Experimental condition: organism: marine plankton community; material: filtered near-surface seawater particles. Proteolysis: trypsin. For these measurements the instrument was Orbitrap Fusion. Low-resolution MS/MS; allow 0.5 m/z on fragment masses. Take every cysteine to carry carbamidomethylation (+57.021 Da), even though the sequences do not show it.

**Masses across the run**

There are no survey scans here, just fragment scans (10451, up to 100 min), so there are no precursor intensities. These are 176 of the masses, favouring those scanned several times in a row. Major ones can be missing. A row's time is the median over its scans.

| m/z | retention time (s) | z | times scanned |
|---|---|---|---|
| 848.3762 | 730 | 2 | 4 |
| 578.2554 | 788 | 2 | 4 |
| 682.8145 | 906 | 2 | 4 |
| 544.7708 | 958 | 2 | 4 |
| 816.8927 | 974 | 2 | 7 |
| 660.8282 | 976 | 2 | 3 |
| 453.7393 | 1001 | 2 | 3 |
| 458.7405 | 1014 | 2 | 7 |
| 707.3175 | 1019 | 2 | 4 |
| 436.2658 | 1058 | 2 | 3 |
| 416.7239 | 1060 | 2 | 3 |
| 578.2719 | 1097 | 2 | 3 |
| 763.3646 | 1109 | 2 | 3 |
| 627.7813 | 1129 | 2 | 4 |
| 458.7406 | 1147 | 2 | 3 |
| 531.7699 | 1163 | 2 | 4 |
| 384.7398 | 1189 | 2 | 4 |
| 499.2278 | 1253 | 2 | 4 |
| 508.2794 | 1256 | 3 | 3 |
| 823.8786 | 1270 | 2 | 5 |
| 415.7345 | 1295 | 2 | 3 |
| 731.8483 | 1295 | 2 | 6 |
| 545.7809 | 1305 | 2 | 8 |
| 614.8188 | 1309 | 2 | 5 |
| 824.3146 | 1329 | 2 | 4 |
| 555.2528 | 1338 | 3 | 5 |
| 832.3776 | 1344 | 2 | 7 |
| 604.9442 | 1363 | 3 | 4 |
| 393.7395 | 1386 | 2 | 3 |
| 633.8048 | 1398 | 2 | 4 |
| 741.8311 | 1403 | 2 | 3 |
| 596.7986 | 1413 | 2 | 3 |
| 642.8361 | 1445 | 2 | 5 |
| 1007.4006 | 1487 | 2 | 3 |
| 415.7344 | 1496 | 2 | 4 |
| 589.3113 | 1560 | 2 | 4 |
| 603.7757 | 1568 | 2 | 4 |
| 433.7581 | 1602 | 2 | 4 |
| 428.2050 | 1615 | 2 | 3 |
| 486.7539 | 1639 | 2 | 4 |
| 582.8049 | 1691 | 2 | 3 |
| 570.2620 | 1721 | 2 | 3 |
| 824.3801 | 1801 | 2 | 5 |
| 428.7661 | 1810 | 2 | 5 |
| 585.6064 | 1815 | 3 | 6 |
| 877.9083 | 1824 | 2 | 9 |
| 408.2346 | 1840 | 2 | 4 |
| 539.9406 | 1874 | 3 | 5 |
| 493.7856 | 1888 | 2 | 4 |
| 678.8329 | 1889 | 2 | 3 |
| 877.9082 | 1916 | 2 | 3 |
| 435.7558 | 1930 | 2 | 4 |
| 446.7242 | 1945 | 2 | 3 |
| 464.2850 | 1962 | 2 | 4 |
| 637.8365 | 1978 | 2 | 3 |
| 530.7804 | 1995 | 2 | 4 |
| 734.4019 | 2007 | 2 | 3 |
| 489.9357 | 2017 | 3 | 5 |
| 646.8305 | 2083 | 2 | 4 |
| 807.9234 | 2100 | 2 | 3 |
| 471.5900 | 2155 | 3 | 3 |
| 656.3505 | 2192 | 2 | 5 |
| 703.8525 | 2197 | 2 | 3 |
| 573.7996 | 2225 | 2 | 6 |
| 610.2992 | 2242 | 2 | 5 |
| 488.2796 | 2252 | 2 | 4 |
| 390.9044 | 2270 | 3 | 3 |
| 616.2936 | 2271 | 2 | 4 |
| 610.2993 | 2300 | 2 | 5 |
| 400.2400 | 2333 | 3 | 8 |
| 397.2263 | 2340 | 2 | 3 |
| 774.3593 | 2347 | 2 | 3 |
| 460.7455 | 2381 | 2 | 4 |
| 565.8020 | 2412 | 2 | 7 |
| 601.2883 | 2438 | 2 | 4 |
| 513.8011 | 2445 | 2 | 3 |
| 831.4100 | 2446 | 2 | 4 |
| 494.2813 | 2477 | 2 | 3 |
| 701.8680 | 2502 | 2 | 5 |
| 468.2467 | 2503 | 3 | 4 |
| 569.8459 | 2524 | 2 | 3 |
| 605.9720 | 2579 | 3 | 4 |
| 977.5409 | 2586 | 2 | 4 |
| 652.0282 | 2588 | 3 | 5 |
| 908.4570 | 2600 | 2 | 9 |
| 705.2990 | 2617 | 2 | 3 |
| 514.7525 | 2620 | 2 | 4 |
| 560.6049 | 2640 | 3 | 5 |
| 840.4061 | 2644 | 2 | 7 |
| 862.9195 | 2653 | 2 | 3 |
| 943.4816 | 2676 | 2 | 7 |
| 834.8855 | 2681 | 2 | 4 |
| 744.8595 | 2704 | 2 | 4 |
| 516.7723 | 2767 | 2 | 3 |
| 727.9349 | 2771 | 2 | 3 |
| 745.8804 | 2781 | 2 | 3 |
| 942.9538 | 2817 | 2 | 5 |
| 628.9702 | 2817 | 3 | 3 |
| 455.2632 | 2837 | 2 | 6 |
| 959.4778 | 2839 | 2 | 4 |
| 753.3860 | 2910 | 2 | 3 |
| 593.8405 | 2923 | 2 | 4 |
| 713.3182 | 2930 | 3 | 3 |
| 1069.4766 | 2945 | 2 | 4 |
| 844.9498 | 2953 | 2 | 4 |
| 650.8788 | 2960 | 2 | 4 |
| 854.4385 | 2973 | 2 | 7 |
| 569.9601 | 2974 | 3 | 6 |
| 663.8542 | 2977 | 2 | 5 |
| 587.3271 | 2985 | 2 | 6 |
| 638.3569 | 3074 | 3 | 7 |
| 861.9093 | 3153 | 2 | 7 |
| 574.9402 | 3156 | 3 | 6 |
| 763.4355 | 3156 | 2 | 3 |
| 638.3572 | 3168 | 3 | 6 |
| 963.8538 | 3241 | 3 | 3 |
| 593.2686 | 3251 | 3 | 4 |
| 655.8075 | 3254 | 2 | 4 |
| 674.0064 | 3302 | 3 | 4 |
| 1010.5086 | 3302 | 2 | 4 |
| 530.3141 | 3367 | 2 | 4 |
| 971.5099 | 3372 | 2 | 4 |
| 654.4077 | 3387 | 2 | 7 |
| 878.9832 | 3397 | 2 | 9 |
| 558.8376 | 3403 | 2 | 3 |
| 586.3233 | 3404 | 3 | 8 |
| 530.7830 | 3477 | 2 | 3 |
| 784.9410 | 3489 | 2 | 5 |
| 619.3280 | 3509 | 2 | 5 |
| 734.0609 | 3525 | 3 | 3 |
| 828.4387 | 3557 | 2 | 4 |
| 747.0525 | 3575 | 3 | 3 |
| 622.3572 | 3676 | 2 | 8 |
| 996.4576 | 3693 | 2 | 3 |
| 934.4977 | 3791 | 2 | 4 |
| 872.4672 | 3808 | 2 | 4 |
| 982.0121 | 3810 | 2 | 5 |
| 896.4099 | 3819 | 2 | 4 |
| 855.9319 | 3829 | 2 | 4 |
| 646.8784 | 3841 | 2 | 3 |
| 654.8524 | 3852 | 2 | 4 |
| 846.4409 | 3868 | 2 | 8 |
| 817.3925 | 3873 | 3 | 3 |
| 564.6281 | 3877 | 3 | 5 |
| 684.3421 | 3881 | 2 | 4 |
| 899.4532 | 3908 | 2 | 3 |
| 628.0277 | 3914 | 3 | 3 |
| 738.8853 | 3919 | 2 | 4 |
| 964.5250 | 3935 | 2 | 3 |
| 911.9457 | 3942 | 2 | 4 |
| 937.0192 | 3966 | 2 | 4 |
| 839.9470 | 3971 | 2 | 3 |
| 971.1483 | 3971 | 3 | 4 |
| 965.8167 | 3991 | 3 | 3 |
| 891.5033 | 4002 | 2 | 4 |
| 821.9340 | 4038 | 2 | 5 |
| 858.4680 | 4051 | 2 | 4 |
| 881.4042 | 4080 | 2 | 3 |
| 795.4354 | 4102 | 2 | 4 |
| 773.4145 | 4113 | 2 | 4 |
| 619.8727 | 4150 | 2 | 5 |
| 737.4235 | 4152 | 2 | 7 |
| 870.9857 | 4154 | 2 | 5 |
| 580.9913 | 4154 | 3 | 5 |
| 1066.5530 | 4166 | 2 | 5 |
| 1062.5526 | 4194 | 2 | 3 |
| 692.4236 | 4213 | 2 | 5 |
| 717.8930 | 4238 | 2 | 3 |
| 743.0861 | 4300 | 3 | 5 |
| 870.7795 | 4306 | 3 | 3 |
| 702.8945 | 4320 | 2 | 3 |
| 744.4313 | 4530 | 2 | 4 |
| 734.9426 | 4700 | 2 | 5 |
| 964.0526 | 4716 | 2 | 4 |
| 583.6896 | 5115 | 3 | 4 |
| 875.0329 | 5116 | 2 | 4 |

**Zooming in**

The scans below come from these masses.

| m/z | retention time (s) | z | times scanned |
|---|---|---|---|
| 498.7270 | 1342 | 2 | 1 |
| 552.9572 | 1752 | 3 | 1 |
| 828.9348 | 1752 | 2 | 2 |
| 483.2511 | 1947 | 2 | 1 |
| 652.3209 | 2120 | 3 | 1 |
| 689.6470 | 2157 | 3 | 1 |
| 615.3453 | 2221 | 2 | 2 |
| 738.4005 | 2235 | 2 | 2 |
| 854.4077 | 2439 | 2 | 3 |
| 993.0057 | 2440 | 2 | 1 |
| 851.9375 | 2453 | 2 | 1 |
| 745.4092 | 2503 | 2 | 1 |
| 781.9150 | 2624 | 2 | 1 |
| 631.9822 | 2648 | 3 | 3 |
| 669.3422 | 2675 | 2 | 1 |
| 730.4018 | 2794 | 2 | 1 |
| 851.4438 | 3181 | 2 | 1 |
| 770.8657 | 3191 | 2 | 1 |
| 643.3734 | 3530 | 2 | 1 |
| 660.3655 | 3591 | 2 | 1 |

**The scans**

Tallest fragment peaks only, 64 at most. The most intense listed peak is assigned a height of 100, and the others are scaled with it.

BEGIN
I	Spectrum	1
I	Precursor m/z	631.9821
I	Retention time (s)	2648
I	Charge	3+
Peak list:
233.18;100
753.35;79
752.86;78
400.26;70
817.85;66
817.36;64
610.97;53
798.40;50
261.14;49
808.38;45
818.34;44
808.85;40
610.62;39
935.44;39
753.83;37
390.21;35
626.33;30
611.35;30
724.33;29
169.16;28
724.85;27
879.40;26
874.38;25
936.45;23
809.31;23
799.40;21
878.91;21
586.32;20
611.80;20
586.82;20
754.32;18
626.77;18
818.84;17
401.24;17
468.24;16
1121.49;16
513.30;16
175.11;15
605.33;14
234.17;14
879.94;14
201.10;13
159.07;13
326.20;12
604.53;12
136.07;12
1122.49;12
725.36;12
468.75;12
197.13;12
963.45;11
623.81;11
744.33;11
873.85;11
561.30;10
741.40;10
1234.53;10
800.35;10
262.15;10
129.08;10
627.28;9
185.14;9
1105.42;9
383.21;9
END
Fragment annotation: 159.07 (imm(W)) | 175.11 (y1) | 233.18 (a2) | 261.14 (b2) | 383.21 (y3-NH3) | 390.21 (b3) | 400.26 (y3) | 401.24 (y3 M+1) | 468.24 (y8^2+) | 513.30 (y4) | 561.30 (y9^2+) | 626.33 (y5) | 724.85 (y12^2+) | 741.40 (y6) | 753.35 (y13^2+) | 798.40 (y7) | 799.40 (y7 M+1) | 817.85 (y14^2+) | 874.38 (y15^2+) | 935.44 (y8) | 936.45 (y8 M+1) | 1121.49 (y9) | 1122.49 (y9 M+1)
Matches:
1. M[+15.9949]LEGPQTWHGDLIPQR | 99%

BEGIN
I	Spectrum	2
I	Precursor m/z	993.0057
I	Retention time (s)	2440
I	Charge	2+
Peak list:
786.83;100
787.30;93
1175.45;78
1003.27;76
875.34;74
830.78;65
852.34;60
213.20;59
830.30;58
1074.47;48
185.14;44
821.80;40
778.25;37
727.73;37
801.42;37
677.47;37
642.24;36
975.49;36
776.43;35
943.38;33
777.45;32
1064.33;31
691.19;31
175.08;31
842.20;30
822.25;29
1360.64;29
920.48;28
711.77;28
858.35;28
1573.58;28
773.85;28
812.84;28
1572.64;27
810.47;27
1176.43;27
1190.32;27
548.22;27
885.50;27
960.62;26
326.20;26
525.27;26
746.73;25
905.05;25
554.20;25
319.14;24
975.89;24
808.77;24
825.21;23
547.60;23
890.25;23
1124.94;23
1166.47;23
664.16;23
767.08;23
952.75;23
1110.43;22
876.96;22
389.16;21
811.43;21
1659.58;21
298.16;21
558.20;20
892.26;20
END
Fragment annotation: 175.08 (y1) | 185.14 (a2) | 213.20 (b2) | 298.16 (a3) | 319.14 (y3) | 326.20 (b3) | 548.22 (y5) | 677.47 (y6) | 776.43 (y7) | 786.83 (y15^2+) | 810.47 (b8) | 830.78 (y16^2+) | 858.35 (y8-NH3) | 875.34 (y8) | 943.38 (y18^2+) | 1003.27 (y9) | 1074.47 (y10) | 1110.43 (b11) | 1175.45 (y11) | 1176.43 (y11 M+1) | 1360.64 (y13) | 1572.64 (y15) | 1573.58 (y15 M+1) | 1659.58 (y16)
Matches:
1. VLISPDNATAQVVENDGSR | 99%

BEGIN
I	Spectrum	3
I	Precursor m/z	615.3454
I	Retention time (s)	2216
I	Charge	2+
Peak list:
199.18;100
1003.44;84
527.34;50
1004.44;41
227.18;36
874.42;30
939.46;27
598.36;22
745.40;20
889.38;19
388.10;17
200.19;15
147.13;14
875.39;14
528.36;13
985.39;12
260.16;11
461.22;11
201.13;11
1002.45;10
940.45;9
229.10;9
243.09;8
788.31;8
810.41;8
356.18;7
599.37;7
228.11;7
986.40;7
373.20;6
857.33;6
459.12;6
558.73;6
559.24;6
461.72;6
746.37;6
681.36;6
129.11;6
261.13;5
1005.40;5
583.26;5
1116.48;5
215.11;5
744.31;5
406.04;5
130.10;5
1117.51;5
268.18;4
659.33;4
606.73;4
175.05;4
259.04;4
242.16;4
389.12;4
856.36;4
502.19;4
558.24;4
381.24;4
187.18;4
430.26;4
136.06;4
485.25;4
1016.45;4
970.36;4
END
Fragment annotation: 129.11 (y1-H2O) | 147.13 (y1) | 199.18 (a2) | 227.18 (b2) | 242.16 (y2-H2O) | 243.09 (y2-NH3) | 260.16 (y2) | 430.26 (y4) | 485.25 (b4) | 502.19 (y9^2+) | 527.34 (y5) | 528.36 (y5 M+1) | 558.73 (y10^2+) | 598.36 (y6) | 599.37 (y6 M+1) | 745.40 (y7) | 746.37 (y7 M+1) | 856.36 (y8-H2O) | 857.33 (b8) | 874.42 (y8) | 875.39 (y8 M+1) | 970.36 (b9) | 985.39 (y9-H2O) | 1003.44 (y9) | 1004.44 (y9 M+1) | 1116.48 (y10) | 1117.51 (y10 M+1)
Matches:
1. LIEEM[+15.9949]APGIIK | 99%

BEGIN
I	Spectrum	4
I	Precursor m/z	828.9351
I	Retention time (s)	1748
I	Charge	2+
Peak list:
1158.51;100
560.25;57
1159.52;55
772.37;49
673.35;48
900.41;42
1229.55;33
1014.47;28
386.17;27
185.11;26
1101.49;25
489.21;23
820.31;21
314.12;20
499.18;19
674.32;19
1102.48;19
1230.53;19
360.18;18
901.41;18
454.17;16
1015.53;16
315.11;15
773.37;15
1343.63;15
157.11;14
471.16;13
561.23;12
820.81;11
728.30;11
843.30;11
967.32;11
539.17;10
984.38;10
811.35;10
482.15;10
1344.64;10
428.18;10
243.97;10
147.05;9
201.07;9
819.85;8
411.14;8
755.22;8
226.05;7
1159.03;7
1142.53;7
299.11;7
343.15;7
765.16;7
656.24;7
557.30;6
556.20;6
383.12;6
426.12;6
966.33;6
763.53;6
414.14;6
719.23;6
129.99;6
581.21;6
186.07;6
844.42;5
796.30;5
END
Fragment annotation: 129.99 (y1-NH3) | 147.05 (y1) | 157.11 (a2) | 185.11 (b2) | 314.12 (b3) | 343.15 (y3-NH3) | 360.18 (y3) | 411.14 (b4-NH3) | 428.18 (b4) | 471.16 (a5 or y4-H2O) | 482.15 (b5-NH3) | 489.21 (y4) | 499.18 (b5) | 539.17 (b6-NH3) | 556.20 (b6) | 560.25 (y5) | 561.23 (y5 M+1) | 656.24 (y6-NH3) | 673.35 (y6) | 674.32 (y6 M+1) | 763.53 (y16-H2O^2+) | 772.37 (y7) | 773.37 (y7 M+1) | 796.30 (b9-H2O) | 819.85 (precursor-H2O^2+) | 820.81 (precursor-NH3^2+) | 843.30 (y8) | 844.42 (y8 M+1) | 900.41 (y9) | 901.41 (y9 M+1) | 966.33 (b11-H2O) | 967.32 (b11-NH3) | 984.38 (b11) | 1014.47 (y10) | 1015.53 (y10 M+1) | 1101.49 (y11) | 1102.48 (y11 M+1) | 1158.51 (y12) | 1229.55 (y13) | 1230.53 (y13 M+1) | 1343.63 (y14) | 1344.64 (y14 M+1)
Matches:
1. IAENAGSNGAVIAENVK | 99%

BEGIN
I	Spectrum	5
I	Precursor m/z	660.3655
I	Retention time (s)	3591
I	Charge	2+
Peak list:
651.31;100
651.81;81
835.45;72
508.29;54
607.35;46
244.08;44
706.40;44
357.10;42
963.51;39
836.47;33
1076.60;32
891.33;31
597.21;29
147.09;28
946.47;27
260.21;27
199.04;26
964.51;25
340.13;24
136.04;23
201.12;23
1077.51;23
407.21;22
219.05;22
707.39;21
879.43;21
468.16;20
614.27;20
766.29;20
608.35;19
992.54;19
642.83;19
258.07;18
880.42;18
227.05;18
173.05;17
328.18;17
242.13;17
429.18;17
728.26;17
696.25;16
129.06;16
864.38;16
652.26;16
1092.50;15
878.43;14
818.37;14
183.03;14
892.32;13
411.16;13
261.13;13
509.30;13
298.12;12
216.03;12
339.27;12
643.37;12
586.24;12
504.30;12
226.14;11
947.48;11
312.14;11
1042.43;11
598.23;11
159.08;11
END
Fragment annotation: 129.06 (y1-H2O) | 147.09 (y1) | 216.03 (a2) | 226.14 (b2-H2O) | 227.05 (b2-NH3) | 242.13 (y2-H2O) | 244.08 (b2) | 260.21 (y2) | 340.13 (b3-NH3) | 357.10 (b3) | 407.21 (y3) | 468.16 (b4-NH3) | 508.29 (y4) | 509.30 (y4 M+1) | 586.24 (a5) | 597.21 (b5-NH3) | 598.23 (b5-NH3 M+1) | 607.35 (y5) | 608.35 (y5 M+1) | 614.27 (b5) | 651.31 (precursor-H2O^2+) | 696.25 (b6-NH3) | 706.40 (y6) | 707.39 (y6 M+1) | 835.45 (y7) | 836.47 (y7 M+1) | 946.47 (y8-NH3) | 947.48 (y8-NH3 M+1) | 963.51 (y8) | 964.51 (y8 M+1) | 1042.43 (b9-H2O) | 1076.60 (y9) | 1077.51 (y9 M+1)
Matches:
1. QDLQEVVTFLK | 99%

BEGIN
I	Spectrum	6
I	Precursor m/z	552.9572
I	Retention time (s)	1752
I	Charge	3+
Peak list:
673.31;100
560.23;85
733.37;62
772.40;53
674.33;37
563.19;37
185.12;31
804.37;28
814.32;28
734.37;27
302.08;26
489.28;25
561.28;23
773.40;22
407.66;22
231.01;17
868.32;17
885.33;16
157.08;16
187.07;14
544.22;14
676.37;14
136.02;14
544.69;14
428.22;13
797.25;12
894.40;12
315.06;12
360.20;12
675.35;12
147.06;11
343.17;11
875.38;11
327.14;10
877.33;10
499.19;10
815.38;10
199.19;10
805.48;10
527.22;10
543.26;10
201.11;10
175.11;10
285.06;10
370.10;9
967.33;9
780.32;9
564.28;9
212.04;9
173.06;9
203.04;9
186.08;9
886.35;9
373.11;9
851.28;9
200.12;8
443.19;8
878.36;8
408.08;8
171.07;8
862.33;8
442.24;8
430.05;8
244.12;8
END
Same neutral mass as scan 4, in a different charge state and at about the same time. Recurring here: scan 4's b4, b5, y1, y3, y4, y5, y6 and y7.
Fragment annotation: 147.06 (y1) | 157.08 (a2) | 185.12 (b2) | 343.17 (y3-NH3) | 360.20 (y3) | 407.66 (b9^2+) | 428.22 (b4) | 443.19 (b10^2+) | 489.28 (y4) | 499.19 (b5) | 543.26 (y5-NH3) | 560.23 (y5) | 561.28 (y5 M+1) | 673.31 (y6) | 674.33 (y6 M+1) | 772.40 (y7) | 773.40 (y7 M+1) | 814.32 (b9) | 815.38 (b9 M+1) | 885.33 (b10) | 886.35 (b10 M+1)
Matches:
1. IAENAGSNGAVIAENVK | 99%

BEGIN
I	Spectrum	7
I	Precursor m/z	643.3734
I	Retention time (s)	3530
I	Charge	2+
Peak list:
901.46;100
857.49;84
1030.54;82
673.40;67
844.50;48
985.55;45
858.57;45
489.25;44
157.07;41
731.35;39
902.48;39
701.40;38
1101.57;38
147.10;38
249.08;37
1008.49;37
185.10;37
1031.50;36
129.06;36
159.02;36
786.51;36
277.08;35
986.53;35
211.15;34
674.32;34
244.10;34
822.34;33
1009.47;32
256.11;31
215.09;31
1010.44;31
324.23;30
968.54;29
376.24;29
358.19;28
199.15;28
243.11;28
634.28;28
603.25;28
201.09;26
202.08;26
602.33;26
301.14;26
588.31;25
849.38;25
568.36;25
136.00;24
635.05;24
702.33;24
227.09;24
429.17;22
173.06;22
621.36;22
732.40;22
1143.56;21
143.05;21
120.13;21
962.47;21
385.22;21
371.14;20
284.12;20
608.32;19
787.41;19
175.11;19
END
Fragment annotation: 129.06 (y1-H2O) | 143.05 (b2) | 147.10 (y1) | 201.09 (y2-NH3) | 256.11 (b3) | 358.19 (y4-H2O) | 376.24 (y4) | 385.22 (b4) | 489.25 (y5) | 602.33 (y6) | 608.32 (y12^2+) | 634.28 (precursor-H2O^2+) | 673.40 (y7) | 674.32 (y7 M+1) | 786.51 (y8) | 787.41 (y8 M+1) | 901.46 (y9) | 902.48 (y9 M+1) | 1030.54 (y10) | 1031.50 (y10 M+1) | 1143.56 (y11)
Matches:
1. AALEDIAILTGAK | 99%

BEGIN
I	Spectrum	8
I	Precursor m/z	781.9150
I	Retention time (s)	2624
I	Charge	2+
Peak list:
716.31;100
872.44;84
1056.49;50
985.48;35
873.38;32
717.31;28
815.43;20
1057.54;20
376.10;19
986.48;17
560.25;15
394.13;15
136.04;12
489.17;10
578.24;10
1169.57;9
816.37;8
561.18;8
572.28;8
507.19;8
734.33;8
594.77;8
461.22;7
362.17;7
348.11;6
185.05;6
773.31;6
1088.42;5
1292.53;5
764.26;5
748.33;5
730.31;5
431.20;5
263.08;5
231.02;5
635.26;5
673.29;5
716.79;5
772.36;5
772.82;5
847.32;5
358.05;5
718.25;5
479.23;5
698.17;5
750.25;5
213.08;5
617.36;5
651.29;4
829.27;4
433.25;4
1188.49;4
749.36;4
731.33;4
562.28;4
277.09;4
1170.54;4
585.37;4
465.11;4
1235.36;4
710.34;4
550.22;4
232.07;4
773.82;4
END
Fragment annotation: 136.04 (imm(Y)) | 213.08 (b2-H2O) | 231.02 (b2) | 232.07 (y2) | 376.10 (b3-H2O) | 394.13 (b3) | 479.23 (a4) | 489.17 (b4-H2O) | 507.19 (b4) | 550.22 (a5) | 560.25 (b5-H2O) | 578.24 (b5) | 585.37 (y12^2+) | 673.29 (b6-H2O) | 716.31 (y7) | 730.31 (b7-H2O) | 748.33 (b7) | 772.82 (precursor-H2O^2+) | 815.43 (y8) | 816.37 (y8 M+1) | 847.32 (b8) | 872.44 (y9) | 873.38 (y9 M+1) | 985.48 (y10) | 986.48 (y10 M+1) | 1056.49 (y11) | 1057.54 (y11 M+1) | 1169.57 (y12) | 1170.54 (y12 M+1)
Matches:
1. ETYIALGVPTQSAGR | 99%

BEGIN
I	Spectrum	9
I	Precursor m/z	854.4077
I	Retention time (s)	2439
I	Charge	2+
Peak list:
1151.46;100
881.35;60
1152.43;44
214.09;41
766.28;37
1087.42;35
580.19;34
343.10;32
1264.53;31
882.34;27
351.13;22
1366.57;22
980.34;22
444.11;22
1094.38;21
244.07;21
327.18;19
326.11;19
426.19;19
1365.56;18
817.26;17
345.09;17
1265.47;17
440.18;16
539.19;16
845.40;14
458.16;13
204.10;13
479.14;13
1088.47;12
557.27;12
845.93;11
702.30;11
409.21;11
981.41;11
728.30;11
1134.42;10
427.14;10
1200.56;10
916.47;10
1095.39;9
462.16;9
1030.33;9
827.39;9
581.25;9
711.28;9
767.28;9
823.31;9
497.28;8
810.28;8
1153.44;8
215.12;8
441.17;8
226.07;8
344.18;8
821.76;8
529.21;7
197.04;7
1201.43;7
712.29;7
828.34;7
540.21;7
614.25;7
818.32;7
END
Fragment annotation: 197.04 (b2-NH3) | 204.10 (y2) | 214.09 (b2) | 326.11 (b3-NH3) | 343.10 (b3) | 351.13 (y3) | 426.19 (b4-H2O) | 444.11 (b4) | 462.16 (y4-NH3) | 479.14 (y4) | 529.21 (a5) | 539.19 (b5-H2O) | 557.27 (b5) | 580.19 (y5) | 581.25 (y5 M+1) | 614.25 (b6) | 711.28 (b7-NH3) | 728.30 (b7) | 766.28 (y6) | 767.28 (y6 M+1) | 810.28 (b8-NH3) | 827.39 (b8) | 845.40 (precursor-H2O^2+) | 881.35 (y7) | 882.34 (y7 M+1) | 980.34 (y8) | 981.41 (y8 M+1) | 1094.38 (y9) | 1095.39 (y9 M+1) | 1134.42 (y10-NH3) | 1151.46 (y10) | 1152.43 (y10 M+1) | 1264.53 (y11) | 1265.47 (y11 M+1) | 1365.56 (y12)
Matches:
1. VNETLGNVDWTQM[+15.9949]GK | 99%

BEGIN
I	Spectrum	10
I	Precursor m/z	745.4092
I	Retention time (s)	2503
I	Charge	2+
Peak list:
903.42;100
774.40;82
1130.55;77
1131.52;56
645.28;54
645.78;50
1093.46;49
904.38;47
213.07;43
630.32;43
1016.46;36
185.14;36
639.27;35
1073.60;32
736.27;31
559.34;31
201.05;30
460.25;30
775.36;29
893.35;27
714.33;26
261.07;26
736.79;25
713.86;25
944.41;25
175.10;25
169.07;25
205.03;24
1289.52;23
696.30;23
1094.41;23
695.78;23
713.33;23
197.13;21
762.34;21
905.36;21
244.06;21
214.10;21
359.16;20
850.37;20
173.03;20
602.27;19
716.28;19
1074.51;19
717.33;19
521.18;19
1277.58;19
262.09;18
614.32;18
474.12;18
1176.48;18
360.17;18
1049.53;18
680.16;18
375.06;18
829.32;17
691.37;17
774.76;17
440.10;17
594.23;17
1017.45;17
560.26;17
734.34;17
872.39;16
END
Fragment annotation: 175.10 (y1) | 185.14 (a2) | 213.07 (b2) | 359.16 (y3) | 360.17 (b3) | 460.25 (y4) | 474.12 (b5) | 559.34 (y5) | 630.32 (y6) | 639.27 (y13^2+) | 695.78 (y14^2+) | 716.28 (b7) | 717.33 (y7) | 736.27 (precursor-H2O^2+) | 774.40 (y8) | 903.42 (y9) | 904.38 (y9 M+1) | 1016.46 (y10) | 1017.45 (y10 M+1) | 1073.60 (y11) | 1074.51 (y11 M+1) | 1130.55 (y12) | 1277.58 (y13)
Matches:
1. VLM[+15.9949]GGLEGSAVTAIR | 99%

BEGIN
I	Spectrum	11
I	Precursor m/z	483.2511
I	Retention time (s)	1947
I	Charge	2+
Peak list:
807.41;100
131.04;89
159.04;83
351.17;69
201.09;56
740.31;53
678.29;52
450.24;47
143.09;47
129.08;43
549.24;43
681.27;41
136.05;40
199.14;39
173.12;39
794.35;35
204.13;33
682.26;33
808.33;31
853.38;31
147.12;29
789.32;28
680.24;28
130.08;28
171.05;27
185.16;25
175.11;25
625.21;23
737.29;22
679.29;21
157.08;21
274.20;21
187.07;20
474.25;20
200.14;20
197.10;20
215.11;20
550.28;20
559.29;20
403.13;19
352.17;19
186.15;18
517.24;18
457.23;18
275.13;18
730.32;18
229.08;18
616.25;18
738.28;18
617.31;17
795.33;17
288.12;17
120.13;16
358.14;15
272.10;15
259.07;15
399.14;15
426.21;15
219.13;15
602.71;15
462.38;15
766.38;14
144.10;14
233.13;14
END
Fragment annotation: 120.13 (imm(F)) | 129.08 (y1-H2O) | 131.04 (a2) | 147.12 (y1) | 159.04 (b2) | 187.07 (y2-NH3) | 204.13 (y2) | 288.12 (b3) | 351.17 (y3) | 352.17 (y3 M+1) | 399.14 (b4-H2O) | 450.24 (y4) | 474.25 (precursor-H2O^2+) | 549.24 (y5) | 550.28 (y5 M+1) | 678.29 (y6) | 679.29 (y6 M+1) | 807.41 (y7) | 808.33 (y7 M+1)
Matches:
1. SAEEVVFGK | 99%

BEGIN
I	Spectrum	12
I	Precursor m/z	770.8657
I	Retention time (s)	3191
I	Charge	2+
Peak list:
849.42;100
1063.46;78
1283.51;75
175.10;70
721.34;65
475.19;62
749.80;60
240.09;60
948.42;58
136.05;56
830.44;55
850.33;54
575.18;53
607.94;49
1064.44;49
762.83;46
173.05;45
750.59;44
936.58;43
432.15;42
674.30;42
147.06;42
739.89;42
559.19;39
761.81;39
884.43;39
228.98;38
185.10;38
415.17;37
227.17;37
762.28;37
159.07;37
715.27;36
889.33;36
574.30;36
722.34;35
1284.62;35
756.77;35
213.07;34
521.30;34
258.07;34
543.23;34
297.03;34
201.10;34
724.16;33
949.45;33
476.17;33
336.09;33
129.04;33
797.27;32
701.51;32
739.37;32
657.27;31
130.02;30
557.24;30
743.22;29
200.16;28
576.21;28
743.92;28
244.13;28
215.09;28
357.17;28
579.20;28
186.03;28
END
Fragment annotation: 136.05 (imm(Y)) | 159.07 (imm(W)) | 175.10 (y1) | 240.09 (b2-H2O) | 258.07 (b2) | 297.03 (b3-H2O) | 475.19 (y3) | 557.24 (y4-NH3) | 574.30 (y4) | 575.18 (b5-H2O) | 721.34 (y5) | 722.34 (y5 M+1) | 761.81 (precursor-H2O^2+) | 849.42 (y6) | 850.33 (y6 M+1) | 948.42 (y7) | 949.45 (y7 M+1) | 1063.46 (y8) | 1064.44 (y8 M+1) | 1283.51 (y10) | 1284.62 (y10 M+1)
Matches:
1. EQGYDVQFVNWR | 99%

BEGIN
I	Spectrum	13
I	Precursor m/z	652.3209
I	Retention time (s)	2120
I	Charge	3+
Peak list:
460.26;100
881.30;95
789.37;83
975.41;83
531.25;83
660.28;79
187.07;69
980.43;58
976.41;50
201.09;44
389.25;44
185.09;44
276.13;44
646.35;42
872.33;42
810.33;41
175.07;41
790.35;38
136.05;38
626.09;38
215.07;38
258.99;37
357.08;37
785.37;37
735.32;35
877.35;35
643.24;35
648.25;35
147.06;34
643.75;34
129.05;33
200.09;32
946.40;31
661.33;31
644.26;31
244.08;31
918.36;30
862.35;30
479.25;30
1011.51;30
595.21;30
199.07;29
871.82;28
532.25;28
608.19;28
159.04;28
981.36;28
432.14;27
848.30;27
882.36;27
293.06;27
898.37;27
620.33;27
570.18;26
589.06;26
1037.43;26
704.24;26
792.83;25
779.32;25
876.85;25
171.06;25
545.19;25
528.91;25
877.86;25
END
Fragment annotation: 175.07 (y1) | 276.13 (y2) | 357.08 (b4-H2O) | 389.25 (y3) | 432.14 (b5) | 460.26 (y4) | 528.91 (y10-H2O^2+) | 531.25 (y5) | 532.25 (y5 M+1) | 545.19 (b6) | 646.35 (precursor-H2O^3+) | 648.25 (b14^2+) | 660.28 (y6) | 661.33 (y6 M+1) | 789.37 (y7) | 790.35 (y7 M+1) | 810.33 (b9) | 877.35 (y18^2+) | 881.30 (b10) | 882.36 (b10 M+1) | 918.36 (y8) | 975.41 (y9) | 976.41 (y9 M+1) | 980.43 (b11) | 981.36 (b11 M+1) | 1037.43 (b12)
Matches:
1. SDTAGIHGAAVGEEEAALTR | 99%

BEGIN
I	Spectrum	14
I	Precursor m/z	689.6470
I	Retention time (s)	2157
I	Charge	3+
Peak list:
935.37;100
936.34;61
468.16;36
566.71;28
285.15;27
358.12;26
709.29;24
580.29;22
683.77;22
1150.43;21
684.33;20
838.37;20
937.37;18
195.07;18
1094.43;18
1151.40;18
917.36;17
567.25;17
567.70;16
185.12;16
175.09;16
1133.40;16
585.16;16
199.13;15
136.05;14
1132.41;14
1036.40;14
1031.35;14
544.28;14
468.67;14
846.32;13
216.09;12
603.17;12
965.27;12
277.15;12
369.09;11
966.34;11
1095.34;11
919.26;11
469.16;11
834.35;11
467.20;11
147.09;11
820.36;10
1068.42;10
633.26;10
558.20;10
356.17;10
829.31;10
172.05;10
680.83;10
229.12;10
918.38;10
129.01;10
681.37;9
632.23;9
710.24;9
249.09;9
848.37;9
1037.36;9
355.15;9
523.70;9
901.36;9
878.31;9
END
Fragment annotation: 136.05 (imm(Y)) | 175.09 (y1) | 195.07 (b2) | 355.15 (y5^2+) | 358.12 (b3) | 467.20 (y3) | 468.16 (y7^2+) | 566.71 (b10^2+ or y9-H2O^2+) | 580.29 (y4) | 585.16 (b5) | 683.77 (precursor-H2O^3+) | 709.29 (y5) | 710.24 (y5 M+1) | 820.36 (y6-H2O) | 829.31 (b7-NH3) | 838.37 (y6) | 846.32 (b7) | 917.36 (b8) | 935.37 (y7) | 936.34 (y7 M+1) | 1031.35 (b9) | 1036.40 (y8) | 1037.36 (y8 M+1) | 1132.41 (b10) | 1150.43 (y9) | 1151.40 (y9 M+1)
Matches:
1. GHYLNCTANTPEELYER | 99%

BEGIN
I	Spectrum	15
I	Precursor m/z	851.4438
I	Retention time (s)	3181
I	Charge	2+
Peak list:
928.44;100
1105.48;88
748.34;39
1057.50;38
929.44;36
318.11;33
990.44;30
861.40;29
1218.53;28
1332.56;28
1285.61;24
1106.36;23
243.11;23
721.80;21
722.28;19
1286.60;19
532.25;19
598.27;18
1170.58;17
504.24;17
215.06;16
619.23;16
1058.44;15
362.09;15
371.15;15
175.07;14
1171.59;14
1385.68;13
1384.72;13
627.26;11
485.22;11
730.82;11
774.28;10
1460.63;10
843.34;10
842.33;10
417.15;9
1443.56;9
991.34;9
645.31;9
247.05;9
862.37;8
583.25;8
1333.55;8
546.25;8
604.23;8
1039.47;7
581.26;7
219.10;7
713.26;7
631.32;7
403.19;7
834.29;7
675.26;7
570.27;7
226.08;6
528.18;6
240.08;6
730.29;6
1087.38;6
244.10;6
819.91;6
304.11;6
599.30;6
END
Fragment annotation: 175.07 (y1) | 318.11 (b3) | 403.19 (y3) | 417.15 (b4) | 504.24 (a5) | 532.25 (y4 or b5) | 627.26 (b6-H2O) | 631.32 (y5) | 645.31 (b6) | 713.26 (y6-NH3) | 730.29 (y6) | 774.28 (b7) | 842.33 (precursor-H2O^2+) | 928.44 (y8) | 929.44 (y8 M+1) | 1039.47 (y9-H2O) | 1057.50 (y9) | 1058.44 (y9 M+1) | 1170.58 (y10 or b11) | 1285.61 (y11) | 1286.60 (y11 M+1) | 1384.72 (y12) | 1385.68 (y12 M+1)
Matches:
1. AVM[+15.9949]VDLEPTVVD[+14.0157]EVR | 85%
2. another sequence or form | 15%

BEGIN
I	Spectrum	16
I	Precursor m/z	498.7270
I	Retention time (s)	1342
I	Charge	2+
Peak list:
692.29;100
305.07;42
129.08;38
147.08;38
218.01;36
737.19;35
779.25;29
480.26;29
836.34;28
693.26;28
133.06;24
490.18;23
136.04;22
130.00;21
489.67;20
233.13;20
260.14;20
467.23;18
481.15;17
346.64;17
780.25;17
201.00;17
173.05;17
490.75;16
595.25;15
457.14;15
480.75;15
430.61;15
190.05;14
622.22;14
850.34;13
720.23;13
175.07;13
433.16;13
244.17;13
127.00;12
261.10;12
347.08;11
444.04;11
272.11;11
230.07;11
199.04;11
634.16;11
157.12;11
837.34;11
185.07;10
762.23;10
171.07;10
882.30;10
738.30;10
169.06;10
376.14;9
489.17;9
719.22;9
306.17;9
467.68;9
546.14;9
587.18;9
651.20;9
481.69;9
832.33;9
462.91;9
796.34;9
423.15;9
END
Fragment annotation: 129.08 (y1-H2O) | 133.06 (a1) | 136.04 (imm(Y)) | 147.08 (y1) | 190.05 (a2) | 218.01 (b2) | 260.14 (y2) | 305.07 (b3) | 346.64 (y6^2+) | 423.15 (y3) | 480.26 (y4) | 489.67 (precursor-H2O^2+) | 595.25 (y5) | 692.29 (y6) | 693.26 (y6 M+1) | 719.22 (b7-H2O) | 737.19 (b7) | 738.30 (b7 M+1) | 779.25 (y7) | 780.25 (y7 M+1) | 832.33 (b8-H2O) | 836.34 (y8) | 837.34 (y8 M+1) | 850.34 (b8)
Matches:
1. CGSPDGYLK | 99%

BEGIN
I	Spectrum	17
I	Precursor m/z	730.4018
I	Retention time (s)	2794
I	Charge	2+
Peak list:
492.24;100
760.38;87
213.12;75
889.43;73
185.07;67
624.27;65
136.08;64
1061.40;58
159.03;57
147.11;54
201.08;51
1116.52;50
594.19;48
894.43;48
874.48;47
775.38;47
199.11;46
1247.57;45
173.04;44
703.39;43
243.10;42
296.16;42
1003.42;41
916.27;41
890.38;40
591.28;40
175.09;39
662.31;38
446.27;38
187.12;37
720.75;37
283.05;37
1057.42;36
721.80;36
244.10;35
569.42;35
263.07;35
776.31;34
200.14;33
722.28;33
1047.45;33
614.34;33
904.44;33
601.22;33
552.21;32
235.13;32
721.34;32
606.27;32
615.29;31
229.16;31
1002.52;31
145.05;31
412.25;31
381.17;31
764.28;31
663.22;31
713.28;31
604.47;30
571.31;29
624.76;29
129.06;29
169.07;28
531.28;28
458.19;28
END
Fragment annotation: 175.09 (y1) | 185.07 (a2) | 213.12 (b2) | 446.27 (y4) | 458.19 (b5) | 571.31 (b6) | 624.27 (y13^2+) | 703.39 (y7) | 721.34 (precursor-H2O^2+) | 760.38 (y8) | 889.43 (y9) | 890.38 (y9 M+1) | 1002.52 (y10) | 1116.52 (y12) | 1247.57 (y13)
Matches:
1. VLMGGLEGSAVTAVR | 99%

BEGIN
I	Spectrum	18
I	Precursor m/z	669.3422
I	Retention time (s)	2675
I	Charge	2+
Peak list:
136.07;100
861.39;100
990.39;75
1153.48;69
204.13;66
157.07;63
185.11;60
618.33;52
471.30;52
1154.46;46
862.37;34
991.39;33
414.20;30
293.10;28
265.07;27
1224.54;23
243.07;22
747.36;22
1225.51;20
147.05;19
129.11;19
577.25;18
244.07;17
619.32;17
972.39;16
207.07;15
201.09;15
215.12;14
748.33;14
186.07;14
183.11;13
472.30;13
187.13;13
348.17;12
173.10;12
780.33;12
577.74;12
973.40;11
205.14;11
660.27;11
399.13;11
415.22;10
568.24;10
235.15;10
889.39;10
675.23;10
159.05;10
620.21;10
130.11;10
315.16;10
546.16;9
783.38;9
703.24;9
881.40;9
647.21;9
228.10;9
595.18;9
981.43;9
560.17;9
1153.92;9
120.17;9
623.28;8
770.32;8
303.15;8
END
Fragment annotation: 120.17 (imm(F)) | 129.11 (y1-H2O) | 136.07 (imm(Y)) | 147.05 (y1) | 157.07 (a2) | 185.11 (b2) | 204.13 (y2) | 348.17 (b3) | 414.20 (y4) | 415.22 (y4 M+1) | 471.30 (y5) | 472.30 (y5 M+1) | 577.25 (y10^2+) | 618.33 (y6) | 619.32 (y6 M+1) | 660.27 (precursor-H2O^2+) | 703.24 (b6-NH3) | 747.36 (y7) | 861.39 (y8) | 862.37 (y8 M+1) | 972.39 (y9-H2O) | 990.39 (y9) | 991.39 (y9 M+1) | 1153.48 (y10) | 1224.54 (y11) | 1225.51 (y11 M+1)
Matches:
1. LAYENEFGPIGK | 99%

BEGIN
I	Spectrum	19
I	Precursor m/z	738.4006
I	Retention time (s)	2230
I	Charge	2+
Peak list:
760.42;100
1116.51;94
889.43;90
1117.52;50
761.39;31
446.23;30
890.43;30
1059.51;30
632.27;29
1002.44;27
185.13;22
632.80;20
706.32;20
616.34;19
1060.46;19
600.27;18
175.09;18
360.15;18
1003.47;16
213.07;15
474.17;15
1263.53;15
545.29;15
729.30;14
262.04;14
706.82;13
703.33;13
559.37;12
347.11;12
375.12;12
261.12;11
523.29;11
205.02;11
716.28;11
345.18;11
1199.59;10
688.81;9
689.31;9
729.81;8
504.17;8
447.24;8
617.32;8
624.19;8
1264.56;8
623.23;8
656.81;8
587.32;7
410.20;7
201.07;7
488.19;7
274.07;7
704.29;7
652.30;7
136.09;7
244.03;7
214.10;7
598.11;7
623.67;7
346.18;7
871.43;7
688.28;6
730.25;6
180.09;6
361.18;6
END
Compared with scan 17, the neutral mass is about 16.00 Da heavier. Recurring here: that scan's b2, y1, y4, y7, y8, y9, y10 and y12. Moved by the same mass, divided by the ion's charge: scan 17's b5 to 474.17, b6 to 587.32, y13 to 1263.53, y13^2+ to 632.27.
Fragment annotation: 175.09 (y1) | 185.13 (a2) | 213.07 (b2) | 274.07 (y2) | 345.18 (y3) | 360.15 (b3) | 361.18 (b3 M+1) | 446.23 (y4) | 447.24 (y4 M+1) | 474.17 (b5) | 545.29 (y5) | 587.32 (b6) | 616.34 (y6) | 617.32 (y6 M+1) | 623.23 (y13-H2O^2+) | 632.27 (y13^2+) | 688.28 (a7) | 688.81 (y14^2+) | 703.33 (y7) | 704.29 (y7 M+1) | 716.28 (b7) | 729.30 (precursor-H2O^2+) | 760.42 (y8) | 761.39 (y8 M+1) | 871.43 (y9-H2O) | 889.43 (y9) | 890.43 (y9 M+1) | 1002.44 (y10) | 1003.47 (y10 M+1) | 1059.51 (y11) | 1060.46 (y11 M+1) | 1116.51 (y12) | 1117.52 (y12 M+1) | 1263.53 (y13) | 1264.56 (y13 M+1)
Matches:
1. VLM[+15.9949]GGLEGSAVTAVR | 99%

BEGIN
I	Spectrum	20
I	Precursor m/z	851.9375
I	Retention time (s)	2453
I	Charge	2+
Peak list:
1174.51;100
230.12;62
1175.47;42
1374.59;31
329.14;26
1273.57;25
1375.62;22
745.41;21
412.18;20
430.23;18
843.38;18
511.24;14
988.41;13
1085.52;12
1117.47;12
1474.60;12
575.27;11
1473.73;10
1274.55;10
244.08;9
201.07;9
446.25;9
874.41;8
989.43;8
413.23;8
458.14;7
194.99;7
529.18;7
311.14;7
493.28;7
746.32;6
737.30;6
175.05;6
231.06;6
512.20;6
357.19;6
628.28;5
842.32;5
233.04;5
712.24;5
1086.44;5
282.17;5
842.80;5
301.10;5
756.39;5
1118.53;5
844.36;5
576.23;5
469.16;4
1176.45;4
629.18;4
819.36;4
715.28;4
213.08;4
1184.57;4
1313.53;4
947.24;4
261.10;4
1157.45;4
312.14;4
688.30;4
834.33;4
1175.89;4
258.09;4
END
Fragment annotation: 175.05 (y1) | 213.08 (b2-NH3) | 230.12 (b2) | 301.10 (a3) | 311.14 (b3-H2O) | 329.14 (b3) | 412.18 (b4-H2O) | 430.23 (b4) | 446.25 (y4) | 511.24 (b5-H2O) | 529.18 (b5) | 575.27 (y5) | 576.23 (y5 M+1) | 628.28 (y12-H2O^2+) | 688.30 (y6) | 715.28 (b7) | 737.30 (y14^2+) | 745.41 (y7) | 746.32 (y7 M+1) | 874.41 (y8) | 988.41 (y9) | 989.43 (y9 M+1) | 1117.47 (y10) | 1118.53 (y10 M+1) | 1157.45 (y11-NH3) | 1174.51 (y11) | 1175.47 (y11 M+1) | 1273.57 (y12) | 1274.55 (y12 M+1) | 1374.59 (y13) | 1375.62 (y13 M+1) | 1473.73 (y14)
Matches:
1. TQVTVGENEGIESALR | 99%

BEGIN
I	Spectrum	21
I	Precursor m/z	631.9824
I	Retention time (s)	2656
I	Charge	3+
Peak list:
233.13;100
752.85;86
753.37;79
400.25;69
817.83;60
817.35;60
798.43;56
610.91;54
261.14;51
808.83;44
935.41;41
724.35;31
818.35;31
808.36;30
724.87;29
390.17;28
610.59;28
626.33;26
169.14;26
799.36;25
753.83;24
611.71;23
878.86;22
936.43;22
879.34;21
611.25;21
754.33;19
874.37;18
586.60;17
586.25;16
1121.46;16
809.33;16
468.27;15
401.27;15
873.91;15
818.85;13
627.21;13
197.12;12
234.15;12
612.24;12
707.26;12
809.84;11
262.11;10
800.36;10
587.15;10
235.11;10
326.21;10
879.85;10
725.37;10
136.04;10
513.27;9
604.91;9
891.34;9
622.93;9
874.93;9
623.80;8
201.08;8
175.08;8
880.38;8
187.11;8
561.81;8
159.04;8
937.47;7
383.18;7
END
The same precursor as scan 1 and at about the same time. The peaks in common include scan 1's y4, y7, y8, y8^2+, y9, y13^2+, y14^2+ and y15^2+.
Fragment annotation: 159.04 (imm(W)) | 175.08 (y1) | 233.13 (a2) | 261.14 (b2) | 383.18 (y3-NH3) | 390.17 (b3) | 400.25 (y3) | 401.27 (y3 M+1) | 468.27 (y8^2+) | 513.27 (y4) | 724.35 (y12^2+) | 752.85 (y13^2+) | 798.43 (y7) | 799.36 (y7 M+1) | 817.83 (y14^2+) | 873.91 (y15^2+) | 935.41 (y8) | 936.43 (y8 M+1) | 1121.46 (y9)
Matches:
1. M[+15.9949]LEGPQTWHGDLIPQR | 99%

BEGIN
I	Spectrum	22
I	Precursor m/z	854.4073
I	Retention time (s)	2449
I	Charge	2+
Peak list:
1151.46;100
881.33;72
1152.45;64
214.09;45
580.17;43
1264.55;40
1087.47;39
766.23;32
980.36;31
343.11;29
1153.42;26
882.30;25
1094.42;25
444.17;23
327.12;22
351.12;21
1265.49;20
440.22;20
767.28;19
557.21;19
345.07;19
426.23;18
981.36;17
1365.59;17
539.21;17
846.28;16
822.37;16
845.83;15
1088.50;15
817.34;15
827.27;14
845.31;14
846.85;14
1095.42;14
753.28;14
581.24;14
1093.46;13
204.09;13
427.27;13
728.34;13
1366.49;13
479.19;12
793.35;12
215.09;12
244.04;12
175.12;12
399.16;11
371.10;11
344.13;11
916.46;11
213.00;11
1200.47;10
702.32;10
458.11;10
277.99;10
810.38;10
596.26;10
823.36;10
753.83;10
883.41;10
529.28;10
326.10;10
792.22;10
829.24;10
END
The same precursor as scan 9 and at about the same time. Shared peaks include that scan's y5, y6, y7, y8, y9, y10, y11 and y12.
Fragment annotation: 204.09 (y2) | 214.09 (b2) | 326.10 (b3-NH3) | 343.11 (b3) | 351.12 (y3) | 426.23 (b4-H2O) | 444.17 (b4) | 479.19 (y4) | 529.28 (a5) | 539.21 (b5-H2O) | 557.21 (b5) | 580.17 (y5) | 581.24 (y5 M+1) | 596.26 (b6-H2O) | 728.34 (b7) | 766.23 (y6) | 767.28 (y6 M+1) | 810.38 (b8-NH3) | 827.27 (b8) | 845.31 (precursor-H2O^2+) | 881.33 (y7) | 882.30 (y7 M+1) | 980.36 (y8) | 981.36 (y8 M+1) | 1094.42 (y9) | 1095.42 (y9 M+1) | 1151.46 (y10) | 1152.45 (y10 M+1) | 1264.55 (y11) | 1265.49 (y11 M+1) | 1365.59 (y12) | 1366.49 (y12 M+1)
Matches:
1. VNETLGNVDWTQM[+15.9949]GK | 99%

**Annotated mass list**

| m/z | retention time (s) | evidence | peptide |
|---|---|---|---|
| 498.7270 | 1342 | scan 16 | CGSPDGYLK |
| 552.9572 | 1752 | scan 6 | IAENAGSNGAVIAENVK |
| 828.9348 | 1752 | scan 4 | IAENAGSNGAVIAENVK |
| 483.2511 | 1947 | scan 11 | SAEEVVFGK |
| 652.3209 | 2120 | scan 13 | SDTAGIHGAAVGEEEAALTR |
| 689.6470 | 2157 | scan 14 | GHYLNCTANTPEELYER |
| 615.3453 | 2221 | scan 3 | LIEEM[+15.9949]APGIIK |
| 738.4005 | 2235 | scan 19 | VLM[+15.9949]GGLEGSAVTAVR |
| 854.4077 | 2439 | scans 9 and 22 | VNETLGNVDWTQM[+15.9949]GK |
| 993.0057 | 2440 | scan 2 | VLISPDNATAQVVENDGSR |
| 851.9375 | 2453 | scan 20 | TQVTVGENEGIESALR |
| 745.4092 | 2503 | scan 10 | VLM[+15.9949]GGLEGSAVTAIR |
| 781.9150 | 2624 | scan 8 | ETYIALGVPTQSAGR |
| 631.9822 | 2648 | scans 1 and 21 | M[+15.9949]LEGPQTWHGDLIPQR |
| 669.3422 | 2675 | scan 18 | LAYENEFGPIGK |
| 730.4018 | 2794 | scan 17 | VLMGGLEGSAVTAVR |
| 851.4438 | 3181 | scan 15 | AVM[+15.9949]VDLEPTVVD[+14.0157]EVR |
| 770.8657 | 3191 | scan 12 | EQGYDVQFVNWR |
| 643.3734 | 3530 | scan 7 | AALEDIAILTGAK |
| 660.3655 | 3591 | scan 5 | QDLQEVVTFLK |